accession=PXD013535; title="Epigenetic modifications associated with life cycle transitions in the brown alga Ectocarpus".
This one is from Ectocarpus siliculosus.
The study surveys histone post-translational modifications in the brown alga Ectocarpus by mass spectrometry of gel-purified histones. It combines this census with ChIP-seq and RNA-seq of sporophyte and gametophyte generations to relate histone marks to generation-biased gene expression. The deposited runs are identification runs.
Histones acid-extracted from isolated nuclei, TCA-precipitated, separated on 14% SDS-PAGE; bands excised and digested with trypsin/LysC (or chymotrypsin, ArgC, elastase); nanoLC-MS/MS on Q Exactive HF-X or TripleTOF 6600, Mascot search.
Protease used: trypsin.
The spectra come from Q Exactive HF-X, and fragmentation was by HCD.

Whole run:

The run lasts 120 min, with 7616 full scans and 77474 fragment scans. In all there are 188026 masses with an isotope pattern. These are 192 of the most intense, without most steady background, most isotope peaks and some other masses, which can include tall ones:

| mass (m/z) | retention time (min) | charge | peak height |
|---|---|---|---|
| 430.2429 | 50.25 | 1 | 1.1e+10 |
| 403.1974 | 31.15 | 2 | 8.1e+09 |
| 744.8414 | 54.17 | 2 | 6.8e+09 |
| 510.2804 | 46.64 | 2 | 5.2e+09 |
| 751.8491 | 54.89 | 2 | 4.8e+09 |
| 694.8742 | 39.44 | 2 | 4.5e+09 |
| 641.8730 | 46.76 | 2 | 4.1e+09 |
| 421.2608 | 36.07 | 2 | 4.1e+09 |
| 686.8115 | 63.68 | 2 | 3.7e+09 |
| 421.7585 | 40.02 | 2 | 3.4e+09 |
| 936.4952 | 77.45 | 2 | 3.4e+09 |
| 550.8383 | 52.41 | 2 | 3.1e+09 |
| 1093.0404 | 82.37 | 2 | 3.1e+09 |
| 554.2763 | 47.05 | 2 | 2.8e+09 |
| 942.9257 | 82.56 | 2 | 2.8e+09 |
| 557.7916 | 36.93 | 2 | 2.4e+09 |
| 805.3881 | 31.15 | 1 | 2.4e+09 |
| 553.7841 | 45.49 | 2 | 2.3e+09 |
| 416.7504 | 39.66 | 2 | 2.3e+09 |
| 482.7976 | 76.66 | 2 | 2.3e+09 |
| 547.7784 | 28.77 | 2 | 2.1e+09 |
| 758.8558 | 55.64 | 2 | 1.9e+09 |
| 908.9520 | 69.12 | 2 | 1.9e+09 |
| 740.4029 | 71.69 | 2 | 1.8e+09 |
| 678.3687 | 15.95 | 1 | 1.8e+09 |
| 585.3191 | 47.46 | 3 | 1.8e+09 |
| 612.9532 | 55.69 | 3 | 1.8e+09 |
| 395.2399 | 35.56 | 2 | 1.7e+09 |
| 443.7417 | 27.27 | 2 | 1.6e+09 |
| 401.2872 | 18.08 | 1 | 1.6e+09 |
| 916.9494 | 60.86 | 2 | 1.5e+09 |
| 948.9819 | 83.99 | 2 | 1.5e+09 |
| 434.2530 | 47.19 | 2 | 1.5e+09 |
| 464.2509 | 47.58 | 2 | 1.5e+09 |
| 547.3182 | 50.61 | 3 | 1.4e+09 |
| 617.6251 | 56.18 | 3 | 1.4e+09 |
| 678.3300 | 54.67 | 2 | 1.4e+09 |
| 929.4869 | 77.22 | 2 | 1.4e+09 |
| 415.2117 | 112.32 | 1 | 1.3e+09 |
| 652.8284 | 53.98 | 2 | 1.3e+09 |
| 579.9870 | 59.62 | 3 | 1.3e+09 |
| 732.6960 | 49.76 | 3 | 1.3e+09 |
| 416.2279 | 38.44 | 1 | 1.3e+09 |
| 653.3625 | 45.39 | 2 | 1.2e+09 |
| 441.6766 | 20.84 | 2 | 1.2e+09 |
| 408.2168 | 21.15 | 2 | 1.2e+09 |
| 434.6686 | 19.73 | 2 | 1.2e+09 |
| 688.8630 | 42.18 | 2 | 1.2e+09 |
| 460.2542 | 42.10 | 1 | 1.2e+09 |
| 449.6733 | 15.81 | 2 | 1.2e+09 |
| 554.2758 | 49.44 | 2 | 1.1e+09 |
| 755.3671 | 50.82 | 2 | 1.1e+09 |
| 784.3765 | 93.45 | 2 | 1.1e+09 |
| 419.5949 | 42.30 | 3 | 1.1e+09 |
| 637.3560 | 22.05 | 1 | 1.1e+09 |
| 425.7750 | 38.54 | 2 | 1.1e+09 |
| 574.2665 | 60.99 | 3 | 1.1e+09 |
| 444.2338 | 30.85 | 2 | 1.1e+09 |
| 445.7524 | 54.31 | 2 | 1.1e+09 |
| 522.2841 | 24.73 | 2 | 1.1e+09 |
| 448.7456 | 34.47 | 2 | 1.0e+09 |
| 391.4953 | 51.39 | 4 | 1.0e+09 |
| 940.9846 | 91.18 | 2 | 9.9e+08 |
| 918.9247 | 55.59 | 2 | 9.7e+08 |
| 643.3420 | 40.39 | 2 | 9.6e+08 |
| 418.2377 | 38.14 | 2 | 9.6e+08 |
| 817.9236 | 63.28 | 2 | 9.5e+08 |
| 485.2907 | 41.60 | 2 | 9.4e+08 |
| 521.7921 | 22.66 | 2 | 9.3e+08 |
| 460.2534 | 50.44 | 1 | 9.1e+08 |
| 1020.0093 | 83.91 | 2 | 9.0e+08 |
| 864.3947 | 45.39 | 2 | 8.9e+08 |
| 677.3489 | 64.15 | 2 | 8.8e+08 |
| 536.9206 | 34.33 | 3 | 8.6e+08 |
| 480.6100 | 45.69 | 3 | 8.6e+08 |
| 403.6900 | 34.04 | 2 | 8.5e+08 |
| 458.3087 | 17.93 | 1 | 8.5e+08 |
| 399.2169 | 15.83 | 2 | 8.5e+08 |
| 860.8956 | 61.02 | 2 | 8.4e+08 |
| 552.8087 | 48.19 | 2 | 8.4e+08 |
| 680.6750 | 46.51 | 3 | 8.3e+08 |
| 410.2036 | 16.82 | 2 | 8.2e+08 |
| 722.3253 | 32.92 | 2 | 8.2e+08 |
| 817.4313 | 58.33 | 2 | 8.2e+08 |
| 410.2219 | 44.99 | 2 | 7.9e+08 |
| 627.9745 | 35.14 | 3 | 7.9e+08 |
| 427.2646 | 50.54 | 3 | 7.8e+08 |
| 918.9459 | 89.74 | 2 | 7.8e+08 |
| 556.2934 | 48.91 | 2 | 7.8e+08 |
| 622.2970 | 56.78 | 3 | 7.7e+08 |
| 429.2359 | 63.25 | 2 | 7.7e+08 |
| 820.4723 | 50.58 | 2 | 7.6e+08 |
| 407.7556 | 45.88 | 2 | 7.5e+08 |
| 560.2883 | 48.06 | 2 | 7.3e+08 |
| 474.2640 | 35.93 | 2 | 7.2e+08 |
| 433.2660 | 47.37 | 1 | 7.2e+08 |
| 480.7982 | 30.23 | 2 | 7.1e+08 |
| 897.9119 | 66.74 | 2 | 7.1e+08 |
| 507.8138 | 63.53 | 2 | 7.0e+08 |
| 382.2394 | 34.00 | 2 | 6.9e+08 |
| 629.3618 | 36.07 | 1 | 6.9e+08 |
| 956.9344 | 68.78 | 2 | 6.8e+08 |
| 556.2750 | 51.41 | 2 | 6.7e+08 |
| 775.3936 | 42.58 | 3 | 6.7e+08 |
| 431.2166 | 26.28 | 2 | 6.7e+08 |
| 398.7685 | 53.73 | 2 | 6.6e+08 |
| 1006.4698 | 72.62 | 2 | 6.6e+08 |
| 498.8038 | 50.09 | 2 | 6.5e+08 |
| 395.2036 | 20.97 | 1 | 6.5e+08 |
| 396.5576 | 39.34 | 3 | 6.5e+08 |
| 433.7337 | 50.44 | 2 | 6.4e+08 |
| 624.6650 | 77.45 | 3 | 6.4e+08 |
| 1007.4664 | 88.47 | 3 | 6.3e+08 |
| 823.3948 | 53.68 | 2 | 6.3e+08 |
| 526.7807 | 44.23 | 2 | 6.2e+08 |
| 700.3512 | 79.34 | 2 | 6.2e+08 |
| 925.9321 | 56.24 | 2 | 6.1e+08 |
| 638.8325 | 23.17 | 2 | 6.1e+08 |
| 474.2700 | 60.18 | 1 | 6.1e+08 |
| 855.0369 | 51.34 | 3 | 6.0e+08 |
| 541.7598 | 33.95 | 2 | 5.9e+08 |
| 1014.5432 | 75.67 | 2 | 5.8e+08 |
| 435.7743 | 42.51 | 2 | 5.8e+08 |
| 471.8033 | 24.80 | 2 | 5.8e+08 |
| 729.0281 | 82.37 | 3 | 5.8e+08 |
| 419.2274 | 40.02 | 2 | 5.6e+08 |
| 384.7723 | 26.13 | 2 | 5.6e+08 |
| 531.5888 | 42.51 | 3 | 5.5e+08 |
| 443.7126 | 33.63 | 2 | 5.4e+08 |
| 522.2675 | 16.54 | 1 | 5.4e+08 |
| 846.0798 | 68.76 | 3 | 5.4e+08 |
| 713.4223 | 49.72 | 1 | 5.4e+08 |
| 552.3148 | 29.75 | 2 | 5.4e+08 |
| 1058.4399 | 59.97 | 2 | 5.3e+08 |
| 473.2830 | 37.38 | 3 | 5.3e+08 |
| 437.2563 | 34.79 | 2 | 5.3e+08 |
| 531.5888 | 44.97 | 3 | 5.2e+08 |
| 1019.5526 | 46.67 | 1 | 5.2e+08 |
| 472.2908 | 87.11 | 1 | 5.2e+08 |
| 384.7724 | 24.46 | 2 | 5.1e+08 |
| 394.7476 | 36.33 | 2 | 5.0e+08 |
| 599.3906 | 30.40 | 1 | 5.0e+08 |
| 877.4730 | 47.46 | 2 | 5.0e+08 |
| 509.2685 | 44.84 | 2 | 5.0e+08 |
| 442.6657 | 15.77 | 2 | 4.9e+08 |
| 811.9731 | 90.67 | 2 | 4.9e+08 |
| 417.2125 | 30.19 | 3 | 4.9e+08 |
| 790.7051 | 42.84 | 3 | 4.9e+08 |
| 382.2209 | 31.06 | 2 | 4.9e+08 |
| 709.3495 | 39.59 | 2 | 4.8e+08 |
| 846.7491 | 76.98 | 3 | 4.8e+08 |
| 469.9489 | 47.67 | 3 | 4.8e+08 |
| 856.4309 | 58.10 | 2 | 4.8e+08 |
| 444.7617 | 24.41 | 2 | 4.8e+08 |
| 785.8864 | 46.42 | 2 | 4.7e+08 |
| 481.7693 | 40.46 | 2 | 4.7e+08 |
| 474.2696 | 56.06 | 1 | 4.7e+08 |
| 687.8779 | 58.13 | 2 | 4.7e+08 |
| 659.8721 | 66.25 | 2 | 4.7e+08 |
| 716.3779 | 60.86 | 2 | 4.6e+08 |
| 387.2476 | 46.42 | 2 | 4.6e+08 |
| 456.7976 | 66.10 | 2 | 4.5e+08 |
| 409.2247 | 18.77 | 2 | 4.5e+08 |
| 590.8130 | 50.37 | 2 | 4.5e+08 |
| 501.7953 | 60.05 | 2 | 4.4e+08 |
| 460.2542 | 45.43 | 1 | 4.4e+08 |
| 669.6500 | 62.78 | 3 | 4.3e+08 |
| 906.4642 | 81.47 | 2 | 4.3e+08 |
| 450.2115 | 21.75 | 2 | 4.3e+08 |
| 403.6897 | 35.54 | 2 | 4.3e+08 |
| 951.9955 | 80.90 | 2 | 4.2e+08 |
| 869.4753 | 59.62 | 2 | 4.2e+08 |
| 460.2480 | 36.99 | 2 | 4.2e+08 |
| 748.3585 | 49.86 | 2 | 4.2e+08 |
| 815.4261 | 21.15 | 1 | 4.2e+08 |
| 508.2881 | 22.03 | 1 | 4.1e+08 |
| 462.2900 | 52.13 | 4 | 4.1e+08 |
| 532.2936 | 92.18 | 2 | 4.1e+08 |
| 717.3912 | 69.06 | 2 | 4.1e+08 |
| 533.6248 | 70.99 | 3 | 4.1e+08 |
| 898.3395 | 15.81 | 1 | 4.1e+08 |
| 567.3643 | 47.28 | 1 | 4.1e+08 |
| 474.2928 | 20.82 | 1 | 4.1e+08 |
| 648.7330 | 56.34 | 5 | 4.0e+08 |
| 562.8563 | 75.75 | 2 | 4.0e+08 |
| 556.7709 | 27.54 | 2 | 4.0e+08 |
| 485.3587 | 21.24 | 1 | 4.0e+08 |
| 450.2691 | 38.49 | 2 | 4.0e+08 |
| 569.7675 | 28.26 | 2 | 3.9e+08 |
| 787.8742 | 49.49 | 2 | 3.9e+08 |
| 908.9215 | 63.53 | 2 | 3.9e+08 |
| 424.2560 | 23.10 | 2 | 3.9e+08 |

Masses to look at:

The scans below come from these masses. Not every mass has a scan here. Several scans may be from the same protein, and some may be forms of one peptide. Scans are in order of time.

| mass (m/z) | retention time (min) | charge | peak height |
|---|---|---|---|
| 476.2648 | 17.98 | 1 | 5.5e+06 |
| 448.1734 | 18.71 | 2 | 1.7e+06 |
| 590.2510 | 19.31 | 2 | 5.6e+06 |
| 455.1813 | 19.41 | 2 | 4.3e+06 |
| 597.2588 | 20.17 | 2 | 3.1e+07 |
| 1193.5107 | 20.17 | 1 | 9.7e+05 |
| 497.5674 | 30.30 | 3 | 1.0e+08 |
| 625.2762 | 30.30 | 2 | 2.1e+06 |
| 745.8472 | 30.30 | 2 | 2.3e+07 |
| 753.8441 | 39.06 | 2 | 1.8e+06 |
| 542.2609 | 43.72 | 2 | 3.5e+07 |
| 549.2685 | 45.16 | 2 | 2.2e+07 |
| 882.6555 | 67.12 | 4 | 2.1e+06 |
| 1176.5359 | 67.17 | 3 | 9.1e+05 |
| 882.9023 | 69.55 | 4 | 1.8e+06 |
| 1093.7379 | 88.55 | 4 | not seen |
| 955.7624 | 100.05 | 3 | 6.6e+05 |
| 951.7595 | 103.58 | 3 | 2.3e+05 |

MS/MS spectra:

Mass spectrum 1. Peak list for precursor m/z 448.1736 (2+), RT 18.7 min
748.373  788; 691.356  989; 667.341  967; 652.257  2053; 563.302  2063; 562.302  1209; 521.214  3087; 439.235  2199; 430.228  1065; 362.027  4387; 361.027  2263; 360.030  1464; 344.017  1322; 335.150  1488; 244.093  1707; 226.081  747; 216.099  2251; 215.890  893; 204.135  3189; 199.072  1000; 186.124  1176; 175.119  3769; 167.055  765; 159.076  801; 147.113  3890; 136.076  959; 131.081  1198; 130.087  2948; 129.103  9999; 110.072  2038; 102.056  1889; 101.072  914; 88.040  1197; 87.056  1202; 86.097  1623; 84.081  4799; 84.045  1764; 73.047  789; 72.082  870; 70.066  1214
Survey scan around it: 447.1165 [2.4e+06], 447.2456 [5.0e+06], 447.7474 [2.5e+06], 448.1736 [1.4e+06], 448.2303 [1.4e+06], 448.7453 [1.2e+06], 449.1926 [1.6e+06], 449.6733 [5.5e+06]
Best match: NEMGEC[Carbamidomethyl]R
How sure: 0.95
Other contenders: none found
Annotation: Imm-E-H2O = 84.05, a1 = 87.06, Imm-E = 102.06, y1 = 175.12, a2 = 216.10, b2-H2O = 226.08, b2 = 244.09, y2 = 335.15, y4 = 521.21, y5 = 652.26

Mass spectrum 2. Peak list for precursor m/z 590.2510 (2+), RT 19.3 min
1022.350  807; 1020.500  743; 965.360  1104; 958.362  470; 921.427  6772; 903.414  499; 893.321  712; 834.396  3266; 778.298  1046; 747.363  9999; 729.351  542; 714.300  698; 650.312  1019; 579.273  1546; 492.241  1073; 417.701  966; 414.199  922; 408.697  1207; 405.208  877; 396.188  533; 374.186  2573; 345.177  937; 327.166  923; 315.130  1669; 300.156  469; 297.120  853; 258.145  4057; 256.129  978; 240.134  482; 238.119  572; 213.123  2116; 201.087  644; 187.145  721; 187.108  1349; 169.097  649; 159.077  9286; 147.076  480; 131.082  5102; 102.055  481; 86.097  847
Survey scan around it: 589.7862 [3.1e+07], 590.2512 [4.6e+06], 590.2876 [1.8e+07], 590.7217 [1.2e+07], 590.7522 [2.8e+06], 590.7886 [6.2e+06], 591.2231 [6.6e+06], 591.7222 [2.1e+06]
Best match: LTGDDC[Carbamidomethyl]EGNAK
How sure: 0.60
Other contenders: none of these (0.40)
Annotation: Imm-L/I = 86.10, Imm-E = 102.06, a2 = 187.15, y9 = 965.36
Likely also present: SAVSSPASSGGGSK, charge 2, m/z 589.79; its peaks: b2 = 159.08, b3 = 258.15, b4 = 345.18, y5 = 405.21, y6 = 492.24, y7 = 579.27, y8 = 650.31, y9 = 747.36, y10 = 834.40, y11 = 921.43, y12 = 1020.50

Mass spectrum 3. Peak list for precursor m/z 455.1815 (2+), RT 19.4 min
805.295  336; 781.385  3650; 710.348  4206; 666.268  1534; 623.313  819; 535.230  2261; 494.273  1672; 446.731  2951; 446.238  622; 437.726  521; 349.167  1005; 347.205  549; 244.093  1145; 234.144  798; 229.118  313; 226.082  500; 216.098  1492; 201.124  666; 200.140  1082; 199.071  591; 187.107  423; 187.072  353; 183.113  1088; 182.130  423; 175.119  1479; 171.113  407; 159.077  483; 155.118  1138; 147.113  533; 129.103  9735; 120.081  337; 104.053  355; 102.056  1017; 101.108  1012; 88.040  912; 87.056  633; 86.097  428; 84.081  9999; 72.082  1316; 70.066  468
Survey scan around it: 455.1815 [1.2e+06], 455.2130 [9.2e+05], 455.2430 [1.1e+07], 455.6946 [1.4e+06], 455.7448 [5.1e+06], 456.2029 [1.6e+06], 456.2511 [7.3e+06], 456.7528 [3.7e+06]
Against scan 1, the neutral mass is about 14.02 Da heavier. Recurring here: that scan's b2 and y1. Shifted by that mass: that scan's y2 to 349.17, y4 to 535.23, y5 to 666.27.
Best match: NEMGEC[Propionamide]R
How sure: 0.90
Other contenders: none found
Annotation: a1 = 87.06, Imm-E = 102.06, Imm-M = 104.05, y1 = 175.12, a2 = 216.10, b2-H2O = 226.08, b2 = 244.09, y2 = 349.17, y4 = 535.23, y5 = 666.27

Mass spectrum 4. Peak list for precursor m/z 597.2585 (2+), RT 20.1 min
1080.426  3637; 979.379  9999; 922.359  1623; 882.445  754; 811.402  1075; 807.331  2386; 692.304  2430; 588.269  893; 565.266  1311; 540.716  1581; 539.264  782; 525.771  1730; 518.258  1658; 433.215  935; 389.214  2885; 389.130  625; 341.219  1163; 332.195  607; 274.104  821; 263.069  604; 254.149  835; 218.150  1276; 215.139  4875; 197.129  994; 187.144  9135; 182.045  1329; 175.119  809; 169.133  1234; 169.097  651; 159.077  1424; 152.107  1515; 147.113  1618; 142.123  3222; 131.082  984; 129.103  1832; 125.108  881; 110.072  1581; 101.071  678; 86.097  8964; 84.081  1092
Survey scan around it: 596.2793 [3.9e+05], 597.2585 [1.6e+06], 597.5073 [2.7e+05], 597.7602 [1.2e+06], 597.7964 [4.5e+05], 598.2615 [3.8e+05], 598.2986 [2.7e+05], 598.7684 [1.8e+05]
Best match: LTGDDC[Propionamide]EGNAK
How sure: 0.90
Other contenders: none found
Annotation: Imm-K-NH3 = 84.08, Imm-L/I = 86.10, y1-H2O = 129.10, int TG-CO = 131.08, y1 = 147.11, int TG = 159.08, a2 = 187.14, b2-H2O = 197.13, b2 = 215.14, y2 = 218.15, b3-H2O = 254.15, int TGD = 274.10, y3 = 332.20, int TGDD = 389.13, y4 = 389.21, y5 = 518.26, y10(2+) = 540.72, y6 = 692.30, y7 = 807.33, y8 = 922.36, y9 = 979.38, y10 = 1080.43

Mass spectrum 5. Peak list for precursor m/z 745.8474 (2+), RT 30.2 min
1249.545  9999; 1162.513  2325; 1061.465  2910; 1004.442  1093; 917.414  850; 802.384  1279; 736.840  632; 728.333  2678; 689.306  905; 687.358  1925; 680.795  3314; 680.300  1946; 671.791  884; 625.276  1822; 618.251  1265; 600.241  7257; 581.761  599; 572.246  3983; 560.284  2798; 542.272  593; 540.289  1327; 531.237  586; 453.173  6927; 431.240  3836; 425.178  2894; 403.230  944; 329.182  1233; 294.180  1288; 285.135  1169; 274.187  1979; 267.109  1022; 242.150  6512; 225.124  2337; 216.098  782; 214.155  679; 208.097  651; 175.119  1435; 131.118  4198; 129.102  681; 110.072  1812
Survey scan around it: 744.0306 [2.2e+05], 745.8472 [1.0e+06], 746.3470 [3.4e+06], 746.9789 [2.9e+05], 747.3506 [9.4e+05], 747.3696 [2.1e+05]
Best match: IQSTGSDDFHEVR
How sure: 0.99
Other contenders: none found
Annotation: Imm-H = 110.07, y1 = 175.12, a2 = 214.16, int QS = 216.10, b2-NH3 = 225.12, b2 = 242.15, int HE = 267.11, y2 = 274.19, int FH = 285.14, b3 = 329.18, y3 = 403.23, y9(2+) = 531.24, y4 = 540.29, y10(2+) = 581.76, y11(2+) = 625.28, y12-H2O(2+) = 680.30, y12-NH3(2+) = 680.80, y5 = 687.36, b7 = 689.31, parent-H2O(2+) = 736.84, y6 = 802.38, y7 = 917.41, y8 = 1004.44, y9 = 1061.47, y10 = 1162.51, y11 = 1249.55

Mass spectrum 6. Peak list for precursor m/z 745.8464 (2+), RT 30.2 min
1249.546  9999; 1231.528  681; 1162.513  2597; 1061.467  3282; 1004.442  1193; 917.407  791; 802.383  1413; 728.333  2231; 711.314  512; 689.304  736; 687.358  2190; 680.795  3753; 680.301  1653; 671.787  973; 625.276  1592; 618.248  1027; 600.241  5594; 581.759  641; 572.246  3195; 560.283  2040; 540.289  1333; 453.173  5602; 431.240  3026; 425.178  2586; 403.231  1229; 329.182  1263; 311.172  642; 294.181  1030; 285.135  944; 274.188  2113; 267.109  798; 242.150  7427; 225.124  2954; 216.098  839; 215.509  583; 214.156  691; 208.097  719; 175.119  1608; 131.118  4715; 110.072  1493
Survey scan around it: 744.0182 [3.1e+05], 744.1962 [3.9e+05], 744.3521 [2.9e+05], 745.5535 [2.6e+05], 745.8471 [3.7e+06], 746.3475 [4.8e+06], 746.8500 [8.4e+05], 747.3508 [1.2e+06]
The same precursor as scan 5 and at about the same time. The peaks in common include that scan's y6, y7, y8, y9, y10, y10(2+), y11 and y11(2+).
Best match: IQSTGSDDFHEVR
How sure: 0.99
Other contenders: none found
Annotation: Imm-H = 110.07, y1 = 175.12, a2 = 214.16, int QS = 216.10, b2-NH3 = 225.12, b2 = 242.15, int HE = 267.11, y2 = 274.19, int FH = 285.14, b3-H2O = 311.17, b3 = 329.18, y3 = 403.23, y4 = 540.29, y10(2+) = 581.76, y11(2+) = 625.28, y12-H2O(2+) = 680.30, y12-NH3(2+) = 680.80, y5 = 687.36, b7 = 689.30, y6 = 802.38, y7 = 917.41, y8 = 1004.44, y9 = 1061.47, y10 = 1162.51, y11-H2O = 1231.53, y11 = 1249.55

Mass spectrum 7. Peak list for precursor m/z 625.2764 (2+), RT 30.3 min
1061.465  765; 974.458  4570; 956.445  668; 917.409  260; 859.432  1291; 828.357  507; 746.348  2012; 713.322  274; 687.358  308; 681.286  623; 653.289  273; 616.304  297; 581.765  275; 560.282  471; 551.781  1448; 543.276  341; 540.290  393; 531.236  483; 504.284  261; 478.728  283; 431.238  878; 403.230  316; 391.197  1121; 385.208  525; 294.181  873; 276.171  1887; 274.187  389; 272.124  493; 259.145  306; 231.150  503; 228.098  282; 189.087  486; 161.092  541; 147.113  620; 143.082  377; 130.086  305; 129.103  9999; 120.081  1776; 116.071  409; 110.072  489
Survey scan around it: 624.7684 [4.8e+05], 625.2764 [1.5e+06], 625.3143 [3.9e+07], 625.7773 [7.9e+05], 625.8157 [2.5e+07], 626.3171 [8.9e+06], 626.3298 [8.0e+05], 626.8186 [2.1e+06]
Compared with scan 6, the neutral mass is about 241.14 Da lighter. The two peak together, so the shorter may have broken off the longer in the ion source. Recurring here: that scan's y2, y3, y4, y5, y7, y9 and y10(2+).
Best match: STGSDDFHEVR
How sure: 0.95
Other contenders: none found
Annotation: Imm-H = 110.07, Imm-F = 120.08, a2 = 161.09, b2 = 189.09, b3-H2O = 228.10, y2 = 274.19, y3 = 403.23, y9(2+) = 531.24, y4 = 540.29, y10(2+) = 581.77, y5 = 687.36, y7 = 917.41, y9 = 1061.47

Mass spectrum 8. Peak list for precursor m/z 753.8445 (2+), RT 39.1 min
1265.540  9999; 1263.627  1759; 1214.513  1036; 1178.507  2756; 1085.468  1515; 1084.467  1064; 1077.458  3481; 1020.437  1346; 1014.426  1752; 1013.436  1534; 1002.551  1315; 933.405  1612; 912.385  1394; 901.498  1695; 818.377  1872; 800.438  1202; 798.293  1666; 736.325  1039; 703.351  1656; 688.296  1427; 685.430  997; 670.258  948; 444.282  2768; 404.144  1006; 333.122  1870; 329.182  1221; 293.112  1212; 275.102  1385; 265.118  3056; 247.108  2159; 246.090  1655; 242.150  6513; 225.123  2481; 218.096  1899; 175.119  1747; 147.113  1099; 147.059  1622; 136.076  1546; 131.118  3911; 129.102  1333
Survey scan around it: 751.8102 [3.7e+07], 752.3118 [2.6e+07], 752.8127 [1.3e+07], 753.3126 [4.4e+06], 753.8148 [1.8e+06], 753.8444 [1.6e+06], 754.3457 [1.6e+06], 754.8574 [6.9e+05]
Against scan 5, this peptide measures about 15.99 Da heavier. Recurring here: scan 5's b2, b3 and y1. Shifted by that mass: that scan's y5 to 703.35, y6 to 818.38, y7 to 933.41, y8 to 1020.44, y9 to 1077.46.
Best match: IQSTGSDDFH[Oxidation]EVR
How sure: 0.70
Other contenders: none of these (0.30)
Annotation: y1 = 175.12, b2-NH3 = 225.12, b2 = 242.15, b3 = 329.18, y12-H2O(2+) = 688.30, y5 = 703.35, y6 = 818.38, y7 = 933.41, y8 = 1020.44, y9 = 1077.46, y10 = 1178.51, y11 = 1265.54

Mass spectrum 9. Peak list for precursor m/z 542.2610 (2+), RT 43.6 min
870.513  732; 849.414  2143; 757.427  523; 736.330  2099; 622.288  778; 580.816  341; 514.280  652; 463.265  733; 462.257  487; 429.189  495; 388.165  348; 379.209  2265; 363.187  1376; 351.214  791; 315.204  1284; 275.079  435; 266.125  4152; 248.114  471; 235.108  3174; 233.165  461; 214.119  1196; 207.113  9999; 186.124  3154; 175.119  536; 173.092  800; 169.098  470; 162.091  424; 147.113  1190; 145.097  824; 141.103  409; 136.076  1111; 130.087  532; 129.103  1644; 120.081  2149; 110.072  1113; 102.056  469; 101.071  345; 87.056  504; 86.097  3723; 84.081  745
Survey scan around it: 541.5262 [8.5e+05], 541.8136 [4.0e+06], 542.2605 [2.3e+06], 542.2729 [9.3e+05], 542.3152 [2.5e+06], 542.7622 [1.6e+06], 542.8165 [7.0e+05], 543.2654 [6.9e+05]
Best match: SFLNC[Carbamidomethyl]VSEK
How sure: 0.99
Other contenders: none found
Annotation: Imm-K-NH3 = 84.08, Imm-L/I = 86.10, Imm-N = 87.06, Imm-E = 102.06, Imm-F = 120.08, y1-H2O = 129.10, y1-NH3 = 130.09, y1 = 147.11, a2 = 207.11, b2 = 235.11, int NC[Carbamidomethyl] = 275.08, y3 = 363.19, int LNC[Carbamidomethyl] = 388.17, y4 = 462.26, y5 = 622.29, y6 = 736.33, y7 = 849.41

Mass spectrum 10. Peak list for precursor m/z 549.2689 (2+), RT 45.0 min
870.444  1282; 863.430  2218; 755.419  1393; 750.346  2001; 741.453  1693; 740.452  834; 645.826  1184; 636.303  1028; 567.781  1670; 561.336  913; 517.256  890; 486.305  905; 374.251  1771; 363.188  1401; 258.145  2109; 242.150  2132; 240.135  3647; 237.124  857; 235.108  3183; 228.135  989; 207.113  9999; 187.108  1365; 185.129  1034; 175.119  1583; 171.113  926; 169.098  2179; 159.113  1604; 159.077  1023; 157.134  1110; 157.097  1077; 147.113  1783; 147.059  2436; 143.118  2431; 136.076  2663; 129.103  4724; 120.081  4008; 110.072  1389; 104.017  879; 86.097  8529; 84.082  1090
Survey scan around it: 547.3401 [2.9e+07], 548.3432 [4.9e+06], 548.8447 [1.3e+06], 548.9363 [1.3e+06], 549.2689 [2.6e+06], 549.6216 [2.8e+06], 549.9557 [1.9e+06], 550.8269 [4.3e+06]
Relative to scan 9, the neutral mass is about 14.02 Da heavier. The peaks in common include that scan's b2, y1 and y3. Moved by the same mass: scan 9's y5 to 636.30, y6 to 750.35, y7 to 863.43.
Best match: SFLNC[Propionamide]VSEK
How sure: 0.75
Other contenders: none of these (0.25)
Annotation: Imm-K-NH3 = 84.08, Imm-L/I = 86.10, Imm-F = 120.08, y1-H2O = 129.10, y1 = 147.11, int VS-CO = 159.11, int VS-H2O = 169.10, int VS = 187.11, a2 = 207.11, int LN = 228.14, b2 = 235.11, y2-H2O = 258.15, y3 = 363.19, y5 = 636.30, y6 = 750.35, y7 = 863.43

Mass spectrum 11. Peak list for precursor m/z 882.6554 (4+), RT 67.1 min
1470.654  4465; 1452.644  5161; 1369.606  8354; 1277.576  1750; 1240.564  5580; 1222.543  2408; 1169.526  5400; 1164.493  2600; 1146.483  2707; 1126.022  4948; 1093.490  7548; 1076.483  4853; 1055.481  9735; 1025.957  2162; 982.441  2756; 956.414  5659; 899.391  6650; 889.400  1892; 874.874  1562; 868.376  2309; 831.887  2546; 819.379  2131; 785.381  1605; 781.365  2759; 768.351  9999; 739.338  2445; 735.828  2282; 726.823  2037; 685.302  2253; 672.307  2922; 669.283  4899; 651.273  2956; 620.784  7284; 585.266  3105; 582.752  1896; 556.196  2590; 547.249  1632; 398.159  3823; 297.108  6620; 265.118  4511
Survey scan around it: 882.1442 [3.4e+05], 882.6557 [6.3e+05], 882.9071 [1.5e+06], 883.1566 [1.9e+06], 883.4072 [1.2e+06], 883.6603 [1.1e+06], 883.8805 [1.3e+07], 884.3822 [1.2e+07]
Best match: GHGGSLYFEDTIVTSWDTPNKEPQETYENGR
How sure: 0.90
Other contenders: none found
Annotation: y9(2+) = 547.25, b11(2+) = 582.75, b7 = 672.31, y6 = 739.34, y13(2+) = 781.37, b8 = 819.38, y14(2+) = 831.89, y7 = 868.38, y15(2+) = 889.40, y16(2+) = 982.44, y17(2+) = 1025.96, y18(2+) = 1076.48, y9 = 1093.49, y19(2+) = 1126.02, b11-H2O = 1146.48, b11 = 1164.49, y10 = 1222.54, b12 = 1277.58

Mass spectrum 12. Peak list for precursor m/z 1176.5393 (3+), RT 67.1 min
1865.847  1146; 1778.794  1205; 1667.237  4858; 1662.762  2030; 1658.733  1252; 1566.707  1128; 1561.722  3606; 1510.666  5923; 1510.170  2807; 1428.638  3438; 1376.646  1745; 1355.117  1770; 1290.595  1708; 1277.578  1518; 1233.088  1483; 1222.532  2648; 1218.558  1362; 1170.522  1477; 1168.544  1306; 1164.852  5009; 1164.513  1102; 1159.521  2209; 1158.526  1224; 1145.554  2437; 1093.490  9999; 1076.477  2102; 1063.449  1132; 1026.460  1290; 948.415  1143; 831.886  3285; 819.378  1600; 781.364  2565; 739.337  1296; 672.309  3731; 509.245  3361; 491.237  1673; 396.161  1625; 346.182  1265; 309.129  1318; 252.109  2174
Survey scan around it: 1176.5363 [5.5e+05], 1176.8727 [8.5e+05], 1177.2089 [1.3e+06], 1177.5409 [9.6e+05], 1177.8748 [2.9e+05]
The same neutral mass as scan 11, at another charge and at about the same time. Shared peaks include that scan's b8, b12, y6, y9, y10, y13(2+), y14(2+) and y18(2+).
Best match: GHGGSLYFEDTIVTSWDTPNKEPQETYENGR
How sure: 0.99
Other contenders: none found
Annotation: b3 = 252.11, b4 = 309.13, y3 = 346.18, b5 = 396.16, b6-H2O = 491.24, b6 = 509.25, b7 = 672.31, y6 = 739.34, y13(2+) = 781.36, b8 = 819.38, y14(2+) = 831.89, b9 = 948.42, b10 = 1063.45, y18(2+) = 1076.48, y9 = 1093.49, parent-H2O(3+) = 1170.52, y10 = 1222.53, y21(2+) = 1233.09, b12 = 1277.58, y22(2+) = 1290.60, y23(2+) = 1355.12, b13 = 1376.65, y24(2+) = 1428.64, y25(2+) = 1510.17, y25(2+) M+1 = 1510.67, y13 = 1561.72, y26(2+) = 1566.71, y29-NH3(2+) = 1658.73, y14 = 1662.76, b17 = 1865.85

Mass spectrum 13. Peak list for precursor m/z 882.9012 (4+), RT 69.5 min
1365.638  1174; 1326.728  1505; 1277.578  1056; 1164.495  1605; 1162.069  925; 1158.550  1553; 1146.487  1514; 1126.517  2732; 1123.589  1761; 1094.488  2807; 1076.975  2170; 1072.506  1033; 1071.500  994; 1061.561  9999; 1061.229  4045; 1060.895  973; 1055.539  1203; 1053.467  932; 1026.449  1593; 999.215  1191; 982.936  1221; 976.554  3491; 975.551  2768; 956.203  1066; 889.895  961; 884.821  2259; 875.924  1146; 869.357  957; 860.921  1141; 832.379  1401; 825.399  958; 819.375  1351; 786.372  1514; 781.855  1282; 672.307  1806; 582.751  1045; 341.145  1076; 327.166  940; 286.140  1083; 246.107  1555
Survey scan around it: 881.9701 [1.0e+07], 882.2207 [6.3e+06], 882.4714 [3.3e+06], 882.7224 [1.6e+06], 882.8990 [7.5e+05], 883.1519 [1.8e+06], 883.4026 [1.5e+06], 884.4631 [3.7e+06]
Relative to scan 12, this peptide measures about 0.98 Da heavier. Shared peaks include that scan's b7, b8 and b12. Shifted by that mass, divided by the ion's charge: scan 12's y9 to 1094.49, y13(2+) to 781.86, y14(2+) to 832.38, y18(2+) to 1076.98.
Best match: GHGGSLYFEDTIVTSWDTPNKEPQETYEN[Deamidated]GR
How sure: 0.75
Other contenders: none of these (0.25)
Annotation: b11(2+) = 582.75, b7 = 672.31, y13(2+) = 781.86, b8 = 819.38, y14(2+) = 832.38, y7 = 869.36, y15(2+) = 889.90, y16(2+) = 982.94, y17(2+) = 1026.45, y18(2+) = 1076.98, y9 = 1094.49, y19(2+) = 1126.52, b11-H2O = 1146.49, b11 = 1164.50, b12 = 1277.58

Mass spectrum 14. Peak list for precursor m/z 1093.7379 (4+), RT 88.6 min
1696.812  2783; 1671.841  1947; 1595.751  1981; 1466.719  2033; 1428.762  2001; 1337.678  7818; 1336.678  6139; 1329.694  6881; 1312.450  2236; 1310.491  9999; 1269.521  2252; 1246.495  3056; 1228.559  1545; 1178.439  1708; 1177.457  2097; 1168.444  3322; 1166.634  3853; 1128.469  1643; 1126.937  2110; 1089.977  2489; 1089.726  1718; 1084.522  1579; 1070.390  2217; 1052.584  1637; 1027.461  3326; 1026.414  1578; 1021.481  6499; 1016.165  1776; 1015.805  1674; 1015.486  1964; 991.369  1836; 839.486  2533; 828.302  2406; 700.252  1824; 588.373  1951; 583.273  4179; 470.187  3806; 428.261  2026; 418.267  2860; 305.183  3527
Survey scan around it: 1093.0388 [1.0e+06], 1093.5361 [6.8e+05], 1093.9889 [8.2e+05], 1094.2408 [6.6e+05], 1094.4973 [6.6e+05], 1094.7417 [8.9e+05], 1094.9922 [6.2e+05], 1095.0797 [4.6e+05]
Best match: M[Oxidation]HDNWQYGFDPHDDSDYLTIAYNEVYNNVNHGIIASK
How sure: 0.90
Other contenders: none found
Annotation: y3 = 305.18, y4 = 418.27, y6 = 588.37, b5 = 700.25, b6 = 828.30, b7 = 991.37, y27(3+) = 1021.48, y10 = 1052.58, b17(2+) = 1070.39, b18(2+) = 1126.94, y11 = 1166.63, b19-H2O(2+) = 1168.44, b19(2+) = 1177.46, b9-NH3 = 1178.44, b10-CH4SO = 1246.50, b21(2+) = 1269.52, b10 = 1310.49, y12 = 1329.69, y13 = 1428.76, y15 = 1671.84

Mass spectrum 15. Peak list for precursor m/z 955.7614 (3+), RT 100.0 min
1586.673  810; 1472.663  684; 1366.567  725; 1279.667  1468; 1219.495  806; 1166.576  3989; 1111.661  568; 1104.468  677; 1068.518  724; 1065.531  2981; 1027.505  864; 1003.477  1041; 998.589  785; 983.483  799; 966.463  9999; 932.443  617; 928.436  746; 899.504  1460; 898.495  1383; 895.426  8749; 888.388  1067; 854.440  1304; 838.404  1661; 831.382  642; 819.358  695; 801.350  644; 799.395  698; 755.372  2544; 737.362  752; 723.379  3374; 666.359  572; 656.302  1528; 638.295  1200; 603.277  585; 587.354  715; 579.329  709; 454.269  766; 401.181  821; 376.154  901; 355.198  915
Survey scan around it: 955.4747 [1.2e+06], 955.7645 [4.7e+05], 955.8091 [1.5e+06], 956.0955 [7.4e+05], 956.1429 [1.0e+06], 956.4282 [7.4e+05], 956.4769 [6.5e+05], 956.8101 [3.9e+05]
Best match: M[Oxidation]DIINSEIAYLGYFDSESYGM[Oxidation]TWK
How sure: 0.99
Other contenders: none found
Annotation: b3 = 376.15, y6(2+) = 401.18, b5 = 603.28, y5 = 638.30, y6-CH4SO = 737.36, y6 = 801.35, b7 = 819.36, y7 = 888.39, b8 = 932.44, b9 = 1003.48, y9 = 1104.47, y10 = 1219.50, y11 = 1366.57, y13 = 1586.67
Likely also present: VDWPSAVVEGGSSGSGLLTVAGDGSYQLR, charge 3, m/z 955.47; its peaks: y4 = 579.33, b6 = 656.30, y5 = 666.36, y6 = 723.38, b7 = 755.37, y7 = 838.40, b8 = 854.44, y8 = 895.43, y9 = 966.46, b9 = 983.48, y10 = 1065.53, y11 = 1166.58, y12 = 1279.67, b16 = 1472.66

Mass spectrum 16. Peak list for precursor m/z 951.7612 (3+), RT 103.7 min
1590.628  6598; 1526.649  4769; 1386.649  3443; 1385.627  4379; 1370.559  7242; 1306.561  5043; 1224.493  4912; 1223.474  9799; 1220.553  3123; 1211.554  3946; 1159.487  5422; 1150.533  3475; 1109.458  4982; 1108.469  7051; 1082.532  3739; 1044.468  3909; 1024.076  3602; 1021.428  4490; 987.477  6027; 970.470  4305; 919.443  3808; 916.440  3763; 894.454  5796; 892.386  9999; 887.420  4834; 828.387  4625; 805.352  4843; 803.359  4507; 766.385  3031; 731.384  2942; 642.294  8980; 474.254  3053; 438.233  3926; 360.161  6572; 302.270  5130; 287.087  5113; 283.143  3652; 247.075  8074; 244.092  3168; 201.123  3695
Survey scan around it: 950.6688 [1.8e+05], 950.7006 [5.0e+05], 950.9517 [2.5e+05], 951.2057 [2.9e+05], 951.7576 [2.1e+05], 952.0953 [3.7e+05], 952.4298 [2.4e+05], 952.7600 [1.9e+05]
Best match: MDIINSEIAYLGYFDSESYGM[Oxidation]TW[Trp->Kynurenin]K
How sure: 0.90
Other contenders: none found
Annotation: b2 = 247.08, b3 = 360.16, y3 = 438.23, y5 = 642.29, b7 = 803.36, y6 = 805.35, y7-CH4SO = 828.39, y7 = 892.39, b8 = 916.44, b9-NH3 = 970.47, b9 = 987.48, y8 = 1021.43, y9-CH4SO = 1044.47, y9 = 1108.47, b10 = 1150.53, y10-CH4SO = 1159.49, y10 = 1223.47, y11-CH4SO = 1306.56, y11 = 1370.56, y13-CH4SO = 1526.65, y13 = 1590.63

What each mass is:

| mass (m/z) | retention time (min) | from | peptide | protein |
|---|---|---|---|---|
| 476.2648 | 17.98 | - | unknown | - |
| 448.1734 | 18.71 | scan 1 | NEMGEC[Carbamidomethyl]R | MEP4 |
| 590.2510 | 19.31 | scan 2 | LTGDDC[Carbamidomethyl]EGNAK (uncertain) | MEP4, if the peptide is right |
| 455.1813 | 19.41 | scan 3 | NEMGEC[Propionamide]R | MEP4 |
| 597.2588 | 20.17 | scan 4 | LTGDDC[Propionamide]EGNAK | MEP4 |
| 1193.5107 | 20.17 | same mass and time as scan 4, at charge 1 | LTGDDC[Propionamide]EGNAK | MEP4 |
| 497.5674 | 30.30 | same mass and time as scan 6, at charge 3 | IQSTGSDDFHEVR | MEP4 |
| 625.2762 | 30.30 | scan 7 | STGSDDFHEVR | MEP4 |
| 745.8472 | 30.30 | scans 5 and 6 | IQSTGSDDFHEVR | MEP4 |
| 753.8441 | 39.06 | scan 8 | IQSTGSDDFH[Oxidation]EVR (uncertain) | MEP4, if the peptide is right |
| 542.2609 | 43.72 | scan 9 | SFLNC[Carbamidomethyl]VSEK | MEP4 |
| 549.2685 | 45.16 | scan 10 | SFLNC[Propionamide]VSEK (uncertain) | MEP4, if the peptide is right |
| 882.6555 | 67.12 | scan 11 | GHGGSLYFEDTIVTSWDTPNKEPQETYENGR | MEP4 |
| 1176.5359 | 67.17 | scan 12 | GHGGSLYFEDTIVTSWDTPNKEPQETYENGR | MEP4 |
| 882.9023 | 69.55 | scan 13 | GHGGSLYFEDTIVTSWDTPNKEPQETYEN[Deamidated]GR (uncertain) | MEP4, if the peptide is right |
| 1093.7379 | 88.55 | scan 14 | M[Oxidation]HDNWQYGFDPHDDSDYLTIAYNEVYNNVNHGIIASK | MEP4 |
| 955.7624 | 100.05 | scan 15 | M[Oxidation]DIINSEIAYLGYFDSESYGM[Oxidation]TWK | MEP4 |
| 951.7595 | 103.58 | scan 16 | MDIINSEIAYLGYFDSESYGM[Oxidation]TW[Trp->Kynurenin]K | MEP4 |

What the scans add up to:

- Scans 1, 3, 4, 5, 6, 7, 9, 11, 12, 14, 15 and 16: 8 peptides of Mannuronan C-5-epimerase 4 (MEP4, D8LC73). These scans cover residues 521-615 and 665-701 of its 885 residues. Scans 2, 8, 10 and 13 may belong here too.